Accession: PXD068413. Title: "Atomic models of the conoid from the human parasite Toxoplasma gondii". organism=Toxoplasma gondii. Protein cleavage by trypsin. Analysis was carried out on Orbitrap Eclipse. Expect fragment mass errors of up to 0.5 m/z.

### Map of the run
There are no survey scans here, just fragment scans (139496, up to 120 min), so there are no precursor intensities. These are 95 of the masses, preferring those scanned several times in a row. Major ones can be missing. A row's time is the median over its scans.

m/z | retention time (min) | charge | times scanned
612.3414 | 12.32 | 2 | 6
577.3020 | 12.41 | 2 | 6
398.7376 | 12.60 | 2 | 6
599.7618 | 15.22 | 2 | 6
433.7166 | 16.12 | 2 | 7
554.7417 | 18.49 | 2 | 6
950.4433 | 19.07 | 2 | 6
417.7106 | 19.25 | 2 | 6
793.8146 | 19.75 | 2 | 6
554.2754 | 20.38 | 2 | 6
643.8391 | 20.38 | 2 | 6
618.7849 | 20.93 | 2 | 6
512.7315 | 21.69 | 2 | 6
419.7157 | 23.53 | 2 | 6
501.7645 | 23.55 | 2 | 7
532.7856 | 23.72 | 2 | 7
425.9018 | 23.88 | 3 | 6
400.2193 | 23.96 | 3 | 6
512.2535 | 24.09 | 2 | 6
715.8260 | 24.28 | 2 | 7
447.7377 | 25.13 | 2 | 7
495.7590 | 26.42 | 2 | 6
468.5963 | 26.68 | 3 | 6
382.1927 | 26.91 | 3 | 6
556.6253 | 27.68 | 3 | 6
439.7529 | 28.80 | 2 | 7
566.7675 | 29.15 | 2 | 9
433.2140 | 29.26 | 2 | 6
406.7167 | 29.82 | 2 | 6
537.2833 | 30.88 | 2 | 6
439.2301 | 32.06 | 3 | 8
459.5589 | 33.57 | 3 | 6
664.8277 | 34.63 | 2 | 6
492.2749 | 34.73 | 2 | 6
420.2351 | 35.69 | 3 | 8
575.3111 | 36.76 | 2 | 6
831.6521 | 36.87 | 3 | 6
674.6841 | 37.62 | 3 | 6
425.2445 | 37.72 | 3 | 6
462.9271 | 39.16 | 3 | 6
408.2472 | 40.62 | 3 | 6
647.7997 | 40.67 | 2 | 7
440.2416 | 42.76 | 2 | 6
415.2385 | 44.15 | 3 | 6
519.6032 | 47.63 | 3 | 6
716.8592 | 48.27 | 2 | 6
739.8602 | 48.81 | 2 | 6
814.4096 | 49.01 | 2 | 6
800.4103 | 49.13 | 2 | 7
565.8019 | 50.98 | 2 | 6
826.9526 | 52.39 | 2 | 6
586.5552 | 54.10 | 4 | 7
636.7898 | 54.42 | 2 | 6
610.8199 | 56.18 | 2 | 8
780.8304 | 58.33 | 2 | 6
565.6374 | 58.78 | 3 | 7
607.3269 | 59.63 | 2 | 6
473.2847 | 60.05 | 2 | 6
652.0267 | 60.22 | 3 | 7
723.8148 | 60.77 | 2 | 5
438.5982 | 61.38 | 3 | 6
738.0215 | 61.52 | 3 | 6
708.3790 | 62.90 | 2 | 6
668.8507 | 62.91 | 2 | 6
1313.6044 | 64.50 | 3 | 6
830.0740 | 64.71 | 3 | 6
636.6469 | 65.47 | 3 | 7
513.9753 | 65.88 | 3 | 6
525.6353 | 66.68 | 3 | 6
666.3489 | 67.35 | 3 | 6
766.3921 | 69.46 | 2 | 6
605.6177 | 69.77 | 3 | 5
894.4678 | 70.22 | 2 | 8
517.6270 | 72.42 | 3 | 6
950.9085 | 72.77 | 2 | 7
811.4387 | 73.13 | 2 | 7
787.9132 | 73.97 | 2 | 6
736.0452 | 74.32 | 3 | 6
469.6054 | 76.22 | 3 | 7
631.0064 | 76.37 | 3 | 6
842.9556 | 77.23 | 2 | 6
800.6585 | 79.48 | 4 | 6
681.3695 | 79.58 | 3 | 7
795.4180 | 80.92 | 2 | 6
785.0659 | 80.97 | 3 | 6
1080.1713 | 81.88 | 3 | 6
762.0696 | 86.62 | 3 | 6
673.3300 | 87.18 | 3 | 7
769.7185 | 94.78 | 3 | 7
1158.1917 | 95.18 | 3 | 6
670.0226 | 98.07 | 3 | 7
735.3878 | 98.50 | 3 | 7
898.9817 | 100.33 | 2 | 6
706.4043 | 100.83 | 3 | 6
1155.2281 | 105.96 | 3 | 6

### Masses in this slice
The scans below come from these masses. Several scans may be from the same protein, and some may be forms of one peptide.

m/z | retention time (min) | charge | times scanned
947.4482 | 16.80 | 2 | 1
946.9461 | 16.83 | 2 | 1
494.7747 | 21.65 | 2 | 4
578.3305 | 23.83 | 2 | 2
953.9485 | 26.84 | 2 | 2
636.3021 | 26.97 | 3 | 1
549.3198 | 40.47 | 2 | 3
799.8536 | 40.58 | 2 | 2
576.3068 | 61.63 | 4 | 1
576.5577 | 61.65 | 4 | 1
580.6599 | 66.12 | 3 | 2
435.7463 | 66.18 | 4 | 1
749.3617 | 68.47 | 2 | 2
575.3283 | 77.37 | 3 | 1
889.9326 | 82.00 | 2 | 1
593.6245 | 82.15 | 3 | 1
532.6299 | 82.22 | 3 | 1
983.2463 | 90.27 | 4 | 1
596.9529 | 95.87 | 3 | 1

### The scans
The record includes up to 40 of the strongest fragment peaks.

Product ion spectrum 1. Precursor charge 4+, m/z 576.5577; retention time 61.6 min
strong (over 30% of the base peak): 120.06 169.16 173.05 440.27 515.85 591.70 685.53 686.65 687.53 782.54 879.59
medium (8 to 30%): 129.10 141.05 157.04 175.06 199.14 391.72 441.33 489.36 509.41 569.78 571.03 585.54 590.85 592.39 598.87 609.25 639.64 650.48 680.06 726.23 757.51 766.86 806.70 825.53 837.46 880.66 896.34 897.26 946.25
Best candidate: DGAPAVDLLQEAKDPPPVEGKR with an M+1 precursor
Confidence in the match: near certain
Other candidates: none
From: Nicotinate phosphoribosyltransferase (TGME49_208530, A0A125YMB6)
Peak annotations:
* 175.06 = y1
* 489.36 = y4
* 685.53 = y6
* 782.54 = y7
* 391.72 = y7++
* 879.59 = y8
* 440.27 = y8++
* 726.23 = y13++
* 946.25 = y17++
* 687.53 = y19+++
* 173.05 = b2
* 590.85 = b12++
* 880.66 = y8 isotope

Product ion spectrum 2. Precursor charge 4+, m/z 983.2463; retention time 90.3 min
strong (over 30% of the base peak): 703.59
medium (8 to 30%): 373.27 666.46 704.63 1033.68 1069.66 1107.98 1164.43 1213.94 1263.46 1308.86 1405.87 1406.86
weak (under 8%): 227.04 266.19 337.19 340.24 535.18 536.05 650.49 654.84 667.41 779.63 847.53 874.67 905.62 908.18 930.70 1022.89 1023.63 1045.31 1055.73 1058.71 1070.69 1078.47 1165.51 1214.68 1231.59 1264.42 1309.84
Best candidate: GTM(+15.99)AHSFVTSFSSFDQLKPELVVPPAAPTDAALQPEK
Confidence in the match: very likely
Other candidates: none
From: Nicotinate phosphoribosyltransferase (TGME49_208530, A0A125YMB6)
Peak annotations:
* 373.27 = y3
* 1069.66 = y10
* 1308.86 = y13
* 1405.87 = y14
* 703.59 = y14++
* 847.53 = b8
* 1107.98 = b20++
* 1164.43 = b21++
* 1213.94 = b22++
* 1263.46 = b23++
* 1070.69 = y10 isotope
* 1309.84 = y13 isotope
* 1406.86 = y14 isotope

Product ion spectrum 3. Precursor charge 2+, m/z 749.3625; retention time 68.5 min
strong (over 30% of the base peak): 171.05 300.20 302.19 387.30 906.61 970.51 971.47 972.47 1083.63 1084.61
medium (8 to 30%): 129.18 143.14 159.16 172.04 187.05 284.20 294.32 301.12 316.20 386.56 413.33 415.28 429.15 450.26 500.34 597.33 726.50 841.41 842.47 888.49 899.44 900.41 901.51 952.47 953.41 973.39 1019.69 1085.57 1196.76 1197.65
Best candidate: VSDLIEDEFGVM(+15.99)K
Confidence in the match: near certain
Other candidates: none
From: a variant or close relative of Serine/threonine-protein kinase ROP17 (rop17, Q2PAY3)
Peak annotations:
* 294.32 = y2
* 450.26 = y4
* 597.33 = y5
* 726.50 = y6
* 841.41 = y7
* 970.51 = y8
* 1083.63 = y9
* 1196.76 = y10
* 187.05 = b2
* 302.19 = b3
* 415.28 = b4
* 901.51 = b8
* 129.18 = y1-H2O
* 952.47 = y8-H2O
* 284.20 = b3-H2O
* 159.16 = a2
* 387.30 = a4
* 500.34 = a5
* 842.47 = y7 isotope

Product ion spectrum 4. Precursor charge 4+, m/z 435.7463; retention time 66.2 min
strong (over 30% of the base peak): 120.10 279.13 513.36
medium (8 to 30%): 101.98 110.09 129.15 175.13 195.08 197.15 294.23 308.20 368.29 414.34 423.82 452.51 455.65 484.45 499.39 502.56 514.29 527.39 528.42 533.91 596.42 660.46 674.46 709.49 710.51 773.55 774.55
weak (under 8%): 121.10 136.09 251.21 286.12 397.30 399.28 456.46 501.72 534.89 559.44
Best candidate: KIGDLFVGHLM(+15.99)PQLR
Confidence in the match: near certain
Other candidates: none
From: Serine/threonine-protein kinase ROP17 (rop17, Q2PAY3)
Peak annotations:
* 175.13 = y1
* 513.36 = y4
* 660.46 = y5
* 533.91 = y9++
* 414.34 = b4
* 527.39 = b5
* 674.46 = b6
* 399.28 = y3-NH3
* 397.30 = b4-NH3
* 499.39 = a5
* 484.45 = y8++ or b9++
* 773.55 = y6 or b7
* 110.09 = Imm-H
* 120.10 = Imm-F
* 514.29 = y4 isotope

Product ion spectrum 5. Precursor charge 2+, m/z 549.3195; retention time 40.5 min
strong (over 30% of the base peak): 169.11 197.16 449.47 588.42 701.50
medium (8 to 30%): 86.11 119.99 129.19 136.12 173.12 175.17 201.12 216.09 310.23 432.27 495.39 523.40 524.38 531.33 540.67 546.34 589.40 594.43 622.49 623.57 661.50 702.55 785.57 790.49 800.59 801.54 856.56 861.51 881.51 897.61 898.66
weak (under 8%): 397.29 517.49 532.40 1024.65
Best candidate: LSPVLGVQER
Confidence in the match: near certain
Other candidates: none
From: Serine/threonine-protein kinase ROP17 (rop17, Q2PAY3)
Peak annotations:
* 175.17 = y1
* 432.27 = y3
* 531.33 = y4
* 588.42 = y5
* 701.50 = y6
* 800.59 = y7
* 897.61 = y8
* 449.47 = y8++
* 201.12 = b2
* 397.29 = b4
* 173.12 = a2
* 540.67 = precursor-H2O++
* 589.40 = y5 isotope
* 702.55 = y6 isotope
* 801.54 = y7 isotope
* 898.66 = y8 isotope

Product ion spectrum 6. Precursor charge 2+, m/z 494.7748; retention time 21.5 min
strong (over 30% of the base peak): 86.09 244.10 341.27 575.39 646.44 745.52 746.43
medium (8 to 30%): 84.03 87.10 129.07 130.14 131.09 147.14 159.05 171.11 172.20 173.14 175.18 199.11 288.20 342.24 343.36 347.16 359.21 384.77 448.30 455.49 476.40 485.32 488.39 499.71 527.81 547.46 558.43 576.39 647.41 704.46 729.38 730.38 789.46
Best candidate: SGVVASEAIR
Confidence in the match: near certain
Other candidates: none
From: FMP27 C-terminal domain-containing protein (TGME49_208830, A0A125YUV5)
Peak annotations:
* 175.18 = y1
* 359.21 = y3
* 488.39 = y4
* 575.39 = y5
* 646.44 = y6
* 745.52 = y7
* 244.10 = b3
* 341.27 = y3-H2O
* 288.20 = y2 or y5++
* 86.09 = Imm-L/I
* 576.39 = y5 isotope
* 647.41 = y6 isotope

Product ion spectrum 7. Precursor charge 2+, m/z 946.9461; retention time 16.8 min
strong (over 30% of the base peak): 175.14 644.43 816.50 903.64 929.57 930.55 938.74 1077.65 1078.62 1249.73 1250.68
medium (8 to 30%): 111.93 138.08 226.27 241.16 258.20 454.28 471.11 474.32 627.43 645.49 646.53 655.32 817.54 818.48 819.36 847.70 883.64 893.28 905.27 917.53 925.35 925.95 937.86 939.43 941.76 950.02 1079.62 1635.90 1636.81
Best candidate: TRPQYSQTDGDGLQGNR
Confidence in the match: very likely
Other candidates: none
From: FMP27 C-terminal domain-containing protein (TGME49_208830, A0A125YUV5)
Peak annotations:
* 175.14 = y1
* 474.32 = y4
* 644.43 = y6
* 816.50 = y8
* 1635.90 = y15
* 258.20 = b2
* 1077.65 = b9
* 1249.73 = b11
* 627.43 = y6-NH3
* 241.16 = b2-NH3
* 937.86 = precursor-H2O++
* 645.49 = y6 isotope
* 817.54 = y8 isotope
* 1078.62 = b9 isotope
* 1250.68 = b11 isotope
* 1636.81 = y15 isotope

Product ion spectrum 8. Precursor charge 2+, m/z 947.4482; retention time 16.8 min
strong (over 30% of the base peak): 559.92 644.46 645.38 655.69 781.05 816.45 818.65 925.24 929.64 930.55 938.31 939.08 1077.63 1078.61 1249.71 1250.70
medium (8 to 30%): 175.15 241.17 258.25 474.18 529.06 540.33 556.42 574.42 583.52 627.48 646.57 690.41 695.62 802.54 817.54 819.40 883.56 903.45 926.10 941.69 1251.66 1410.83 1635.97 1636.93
Best candidate: TRPQYSQTDGDGLQGNR with an M+1 precursor
Confidence in the match: near certain
Other candidates: none
From: FMP27 C-terminal domain-containing protein (TGME49_208830, A0A125YUV5)
Peak annotations:
* 175.15 = y1
* 474.18 = y4
* 644.46 = y6
* 816.45 = y8
* 1410.83 = y13
* 1635.97 = y15
* 818.65 = y15++
* 258.25 = b2
* 1077.63 = b9
* 1249.71 = b11
* 627.48 = y6-NH3
* 241.17 = b2-NH3
* 938.31 = precursor-H2O++
* 645.38 = y6 isotope
* 817.54 = y8 isotope
* 1078.61 = b9 isotope
* 1250.70 = b11 isotope
* 1636.93 = y15 isotope

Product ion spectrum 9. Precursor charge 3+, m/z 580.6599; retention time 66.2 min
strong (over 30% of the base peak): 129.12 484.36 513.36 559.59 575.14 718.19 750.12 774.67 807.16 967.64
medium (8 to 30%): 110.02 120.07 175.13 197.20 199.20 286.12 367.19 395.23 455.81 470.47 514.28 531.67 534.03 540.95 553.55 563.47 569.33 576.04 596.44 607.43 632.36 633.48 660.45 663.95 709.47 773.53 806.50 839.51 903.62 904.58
Same neutral mass as scan 4, at another charge and at about the same time. The peaks in common include scan 4's y1, y4, y5 and y9++.
Best candidate: KIGDLFVGHLM(+15.99)PQLR
Confidence in the match: near certain
Other candidates: none
From: Serine/threonine-protein kinase ROP17 (rop17, Q2PAY3)
Peak annotations:
* 175.13 = y1
* 513.36 = y4
* 660.45 = y5
* 455.81 = y7++
* 534.03 = y9++
* 607.43 = y10++
* 663.95 = y11++
* 750.12 = y13++
* 806.50 = y14++
* 540.95 = b10++
* 718.19 = b13-H2O++
* 774.67 = b14-H2O++
* 484.36 = y8++ or b9++
* 773.53 = y6 or b7
* 967.64 = y8 or b9
* 575.14 = precursor-H2O+++
* 110.02 = Imm-H
* 120.07 = Imm-F

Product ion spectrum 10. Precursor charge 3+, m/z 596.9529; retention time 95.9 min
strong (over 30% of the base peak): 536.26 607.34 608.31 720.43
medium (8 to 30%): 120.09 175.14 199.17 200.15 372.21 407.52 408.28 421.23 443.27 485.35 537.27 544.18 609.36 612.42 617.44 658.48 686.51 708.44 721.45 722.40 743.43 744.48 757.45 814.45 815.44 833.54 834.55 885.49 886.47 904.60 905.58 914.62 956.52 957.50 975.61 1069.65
Best candidate: AQGDLEEAAALLADMDR
Confidence in the match: near certain
Other candidates: none
From: Serine/threonine-protein kinase ROP17 (rop17, Q2PAY3)
Peak annotations:
* 175.14 = y1
* 421.23 = y3
* 536.26 = y4
* 607.34 = y5
* 720.43 = y6
* 833.54 = y7
* 904.60 = y8
* 975.61 = y9
* 200.15 = b2
* 372.21 = b4
* 485.35 = b5
* 743.43 = b7
* 814.45 = b8
* 885.49 = b9
* 443.27 = b9++
* 956.52 = b10
* 1069.65 = b11
* 537.27 = y4 isotope
* 608.31 = y5 isotope
* 721.45 = y6 isotope
* 744.48 = b7 isotope
* 834.55 = y7 isotope
* 886.47 = b9 isotope
* 905.58 = y8 isotope
* 957.50 = b10 isotope

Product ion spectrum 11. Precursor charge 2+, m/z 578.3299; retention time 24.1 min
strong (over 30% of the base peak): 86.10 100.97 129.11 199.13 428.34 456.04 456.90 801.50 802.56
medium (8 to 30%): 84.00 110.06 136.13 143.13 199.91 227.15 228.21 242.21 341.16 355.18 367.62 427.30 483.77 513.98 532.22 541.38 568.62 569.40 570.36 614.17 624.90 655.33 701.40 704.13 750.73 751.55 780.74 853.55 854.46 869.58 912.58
Best candidate: LLQPYISHGK
Confidence in the match: near certain
Other candidates: none
From: Nicotinate phosphoribosyltransferase (TGME49_208530, A0A125YMB6)
Peak annotations:
* 341.16 = y3
* 428.34 = y4
* 541.38 = y5
* 801.50 = y7
* 227.15 = b2
* 355.18 = b3
* 129.11 = y1-H2O
* 199.13 = a2
* 110.06 = Imm-H
* 136.13 = Imm-Y
* 802.56 = y7 isotope

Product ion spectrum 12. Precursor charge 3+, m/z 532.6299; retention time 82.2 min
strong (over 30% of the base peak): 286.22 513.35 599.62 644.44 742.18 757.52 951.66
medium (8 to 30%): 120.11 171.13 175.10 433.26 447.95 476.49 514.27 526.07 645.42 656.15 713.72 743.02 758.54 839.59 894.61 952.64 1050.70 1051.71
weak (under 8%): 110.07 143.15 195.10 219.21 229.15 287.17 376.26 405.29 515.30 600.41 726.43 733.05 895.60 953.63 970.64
Best candidate: IGDLFVGHLMPQLR
Confidence in the match: near certain
Other candidates: none
From: Serine/threonine-protein kinase ROP17 (rop17, Q2PAY3)
Peak annotations:
* 175.10 = y1
* 513.35 = y4
* 644.44 = y5
* 757.52 = y6
* 894.61 = y7
* 447.95 = y7++
* 951.66 = y8
* 476.49 = y8++
* 1050.70 = y9
* 526.07 = y9++
* 599.62 = y10++
* 656.15 = y11++
* 713.72 = y12++
* 742.18 = y13++
* 171.13 = b2
* 286.22 = b3
* 839.59 = b8
* 733.05 = y13-H2O++
* 143.15 = a2
* 110.07 = Imm-H
* 120.11 = Imm-F
* 514.27 = y4 isotope
* 758.54 = y6 isotope
* 895.60 = y7 isotope
* 1051.71 = y9 isotope

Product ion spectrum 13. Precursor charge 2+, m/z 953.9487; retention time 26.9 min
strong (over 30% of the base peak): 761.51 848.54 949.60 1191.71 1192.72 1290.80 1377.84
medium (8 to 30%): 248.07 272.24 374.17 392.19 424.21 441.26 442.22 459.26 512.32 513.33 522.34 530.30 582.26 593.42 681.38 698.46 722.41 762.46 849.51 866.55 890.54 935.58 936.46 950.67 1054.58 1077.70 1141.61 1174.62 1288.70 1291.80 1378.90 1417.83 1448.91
Best candidate: ASEGNASVNQTSPAASYPR
Confidence in the match: near certain
Other candidates: none
From: FMP27 C-terminal domain-containing protein (TGME49_208830, A0A125YUV5)
Peak annotations:
* 272.24 = y2
* 522.34 = y4
* 593.42 = y5
* 761.51 = y7
* 848.54 = y8
* 949.60 = y9
* 1077.70 = y10
* 1191.71 = y11
* 1290.80 = y12
* 1377.84 = y13
* 1448.91 = y14
* 459.26 = b5
* 530.30 = b6
* 1174.62 = y11-NH3
* 441.26 = b5-H2O
* 442.22 = b5-NH3
* 512.32 = b6-H2O
* 698.46 = b8-H2O
* 762.46 = y7 isotope
* 849.51 = y8 isotope
* 950.67 = y9 isotope
* 1192.72 = y11 isotope
* 1291.80 = y12 isotope
* 1378.90 = y13 isotope

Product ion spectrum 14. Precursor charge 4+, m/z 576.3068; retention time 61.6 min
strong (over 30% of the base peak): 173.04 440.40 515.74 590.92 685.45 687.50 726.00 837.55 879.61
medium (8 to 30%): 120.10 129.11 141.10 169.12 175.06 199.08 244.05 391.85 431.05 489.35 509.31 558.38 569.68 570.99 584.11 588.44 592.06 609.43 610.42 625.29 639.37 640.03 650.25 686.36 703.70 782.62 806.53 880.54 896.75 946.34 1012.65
Best candidate: DGAPAVDLLQEAKDPPPVEGKR
Confidence in the match: near certain
Other candidates: none
From: Nicotinate phosphoribosyltransferase (TGME49_208530, A0A125YMB6)
Peak annotations:
* 175.06 = y1
* 489.35 = y4
* 588.44 = y5
* 685.45 = y6
* 391.85 = y7++
* 879.61 = y8
* 440.40 = y8++
* 726.00 = y13++
* 896.75 = y16++
* 946.34 = y17++
* 687.50 = y19+++
* 173.04 = b2
* 244.05 = b3
* 590.92 = b12++
* 782.62 = y7 or y14++
* 686.36 = y6 isotope
* 880.54 = y8 isotope

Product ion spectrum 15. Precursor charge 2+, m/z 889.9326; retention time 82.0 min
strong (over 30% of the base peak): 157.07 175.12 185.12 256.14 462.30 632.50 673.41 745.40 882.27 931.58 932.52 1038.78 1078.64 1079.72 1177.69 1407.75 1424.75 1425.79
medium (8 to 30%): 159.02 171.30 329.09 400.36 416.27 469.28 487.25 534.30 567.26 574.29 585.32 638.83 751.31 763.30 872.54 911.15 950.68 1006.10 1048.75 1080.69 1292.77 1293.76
Best candidate: SPTSNDVFGELVASAER
Confidence in the match: near certain
Other candidates: none
From: Serine/threonine-protein kinase ROP17 (rop17, Q2PAY3)
Peak annotations:
* 175.12 = y1
* 462.30 = y4
* 632.50 = y6
* 745.40 = y7
* 931.58 = y9
* 1078.64 = y10
* 1177.69 = y11
* 1292.77 = y12
* 185.12 = b2
* 487.25 = b5
* 469.28 = b5-H2O
* 585.32 = b6-NH3
* 157.07 = a2
* 574.29 = a6
* 673.41 = a7
* 932.52 = y9 isotope

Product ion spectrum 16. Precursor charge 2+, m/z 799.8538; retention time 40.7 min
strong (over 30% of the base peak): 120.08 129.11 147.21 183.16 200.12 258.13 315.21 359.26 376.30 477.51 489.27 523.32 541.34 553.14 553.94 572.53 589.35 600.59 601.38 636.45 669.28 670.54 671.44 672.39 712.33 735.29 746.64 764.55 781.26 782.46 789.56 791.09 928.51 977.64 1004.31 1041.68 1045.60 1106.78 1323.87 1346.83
Best candidate: AQDNELEYM(+15.99)INDK
Confidence in the match: near certain
Other candidates: none
From: Trafficking protein particle complex subunit (TGME49_269140, A0A125YRD0)
Peak annotations:
* 147.21 = y1
* 376.30 = y3
* 489.27 = y4
* 636.45 = y5
* 928.51 = y7
* 1041.68 = y8
* 764.55 = y12++
* 200.12 = b2
* 315.21 = b3
* 671.44 = b6
* 129.11 = y1-H2O
* 183.16 = b2-NH3
* 782.46 = b7-H2O or y6-NH3
* 791.09 = precursor-H2O++

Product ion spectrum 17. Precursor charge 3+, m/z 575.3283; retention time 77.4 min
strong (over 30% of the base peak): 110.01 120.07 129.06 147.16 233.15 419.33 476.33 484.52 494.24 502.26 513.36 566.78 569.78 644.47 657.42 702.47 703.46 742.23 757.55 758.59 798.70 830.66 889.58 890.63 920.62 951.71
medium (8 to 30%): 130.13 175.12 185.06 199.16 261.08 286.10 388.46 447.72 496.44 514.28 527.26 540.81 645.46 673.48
Relative to scan 4, this peptide measures about 15.99 Da lighter. Recurring here: that scan's b5, y1 and y4. Moved by the same mass: that scan's y5 to 644.47.
Best candidate: KIGDLFVGHLMPQLR
Confidence in the match: near certain
Other candidates: none
From: Serine/threonine-protein kinase ROP17 (rop17, Q2PAY3)
Peak annotations:
* 175.12 = y1
* 513.36 = y4
* 644.47 = y5
* 757.55 = y6
* 447.72 = y7++
* 951.71 = y8
* 742.23 = y13++
* 798.70 = y14++
* 527.26 = b5
* 830.66 = b8
* 484.52 = b9++
* 540.81 = b10++
* 496.44 = y4-NH3
* 476.33 = y8++ or y12+++
* 569.78 = precursor-H2O+++
* 110.01 = Imm-H
* 120.07 = Imm-F
* 645.46 = y5 isotope
* 758.59 = y6 isotope

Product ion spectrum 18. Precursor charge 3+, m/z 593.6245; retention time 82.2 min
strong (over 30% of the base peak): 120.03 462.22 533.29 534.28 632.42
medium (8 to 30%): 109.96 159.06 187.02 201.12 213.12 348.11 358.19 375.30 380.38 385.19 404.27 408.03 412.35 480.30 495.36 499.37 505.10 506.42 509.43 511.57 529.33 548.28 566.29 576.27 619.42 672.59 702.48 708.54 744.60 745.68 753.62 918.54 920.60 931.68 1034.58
Same neutral mass as scan 15, in a different charge state and at about the same time. Shared peaks include that scan's y4, y6, y7 and y9.
Best candidate: SPTSNDVFGELVASAER
Confidence in the match: very likely
Other candidates: none
From: Serine/threonine-protein kinase ROP17 (rop17, Q2PAY3)
Peak annotations:
* 375.30 = y3
* 462.22 = y4
* 533.29 = y5
* 632.42 = y6
* 745.68 = y7
* 931.68 = y9
* 1034.58 = b10
* 358.19 = y3-NH3
* 120.03 = Imm-F

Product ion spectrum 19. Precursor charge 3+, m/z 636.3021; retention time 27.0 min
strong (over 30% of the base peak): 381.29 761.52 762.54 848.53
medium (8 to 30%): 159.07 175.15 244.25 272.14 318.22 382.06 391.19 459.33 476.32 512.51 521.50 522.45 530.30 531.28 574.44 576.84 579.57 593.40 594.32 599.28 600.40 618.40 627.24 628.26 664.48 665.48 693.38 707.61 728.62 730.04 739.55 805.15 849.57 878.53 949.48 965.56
Same neutral mass as scan 13, in a different charge state and at about the same time. Shared peaks include scan 13's b5, y2, y4, y5, y7, y8 and y9.
Best candidate: ASEGNASVNQTSPAASYPR
Confidence in the match: near certain
Other candidates: none
From: FMP27 C-terminal domain-containing protein (TGME49_208830, A0A125YUV5)
Peak annotations:
* 175.15 = y1
* 272.14 = y2
* 522.45 = y4
* 593.40 = y5
* 664.48 = y6
* 761.52 = y7
* 381.29 = y7++
* 848.53 = y8
* 949.48 = y9
* 159.07 = b2
* 459.33 = b5
* 693.38 = b15++
* 599.28 = b7-H2O
* 521.50 = b11-H2O++
* 530.30 = b6 or b11++
* 762.54 = y7 isotope
* 849.57 = y8 isotope

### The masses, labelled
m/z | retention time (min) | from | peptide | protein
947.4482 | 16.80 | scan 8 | TRPQYSQTDGDGLQGNR with an M+1 precursor | FMP27 C-terminal domain-containing protein (A0A125YUV5)
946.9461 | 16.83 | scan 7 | TRPQYSQTDGDGLQGNR | FMP27 C-terminal domain-containing protein (A0A125YUV5)
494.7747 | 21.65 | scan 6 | SGVVASEAIR | FMP27 C-terminal domain-containing protein (A0A125YUV5)
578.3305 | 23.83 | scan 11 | LLQPYISHGK | Nicotinate phosphoribosyltransferase (A0A125YMB6)
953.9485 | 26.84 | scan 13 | ASEGNASVNQTSPAASYPR | FMP27 C-terminal domain-containing protein (A0A125YUV5)
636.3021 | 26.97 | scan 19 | ASEGNASVNQTSPAASYPR | FMP27 C-terminal domain-containing protein (A0A125YUV5)
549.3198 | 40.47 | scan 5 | LSPVLGVQER | rop17
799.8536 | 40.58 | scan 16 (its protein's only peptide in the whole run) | AQDNELEYM(+15.99)INDK | Trafficking protein particle complex subunit (A0A125YRD0) (rests on one peptide)
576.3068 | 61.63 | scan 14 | DGAPAVDLLQEAKDPPPVEGKR | Nicotinate phosphoribosyltransferase (A0A125YMB6)
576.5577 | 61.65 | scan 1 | DGAPAVDLLQEAKDPPPVEGKR with an M+1 precursor | Nicotinate phosphoribosyltransferase (A0A125YMB6)
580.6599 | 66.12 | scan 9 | KIGDLFVGHLM(+15.99)PQLR | rop17
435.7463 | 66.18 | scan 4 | KIGDLFVGHLM(+15.99)PQLR | rop17
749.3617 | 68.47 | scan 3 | VSDLIEDEFGVM(+15.99)K | a variant or close relative of rop17
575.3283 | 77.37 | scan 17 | KIGDLFVGHLMPQLR | rop17
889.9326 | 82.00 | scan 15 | SPTSNDVFGELVASAER | rop17
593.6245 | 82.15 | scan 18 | SPTSNDVFGELVASAER | rop17
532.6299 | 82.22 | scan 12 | IGDLFVGHLMPQLR | rop17
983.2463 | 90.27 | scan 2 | GTM(+15.99)AHSFVTSFSSFDQLKPELVVPPAAPTDAALQPEK | Nicotinate phosphoribosyltransferase (A0A125YMB6)
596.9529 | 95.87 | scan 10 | AQGDLEEAAALLADMDR | rop17

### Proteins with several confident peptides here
- Scans 1, 2, 11 and 14: 3 peptides of Nicotinate phosphoribosyltransferase (TGME49_208530, A0A125YMB6). These scans cover residues 232-268, 475-496 and 519-528 of its 589 residues.
- Scans 3, 4, 5, 9, 10, 12, 15, 17 and 18: 6 peptides of Serine/threonine-protein kinase ROP17 (rop17, Q2PAY3) or of its close relatives.
- Scans 6, 7, 8, 13 and 19: 3 peptides of FMP27 C-terminal domain-containing protein (TGME49_208830, A0A125YUV5). These scans cover residues 115-124, 143-159 and 322-340 of its 505 residues.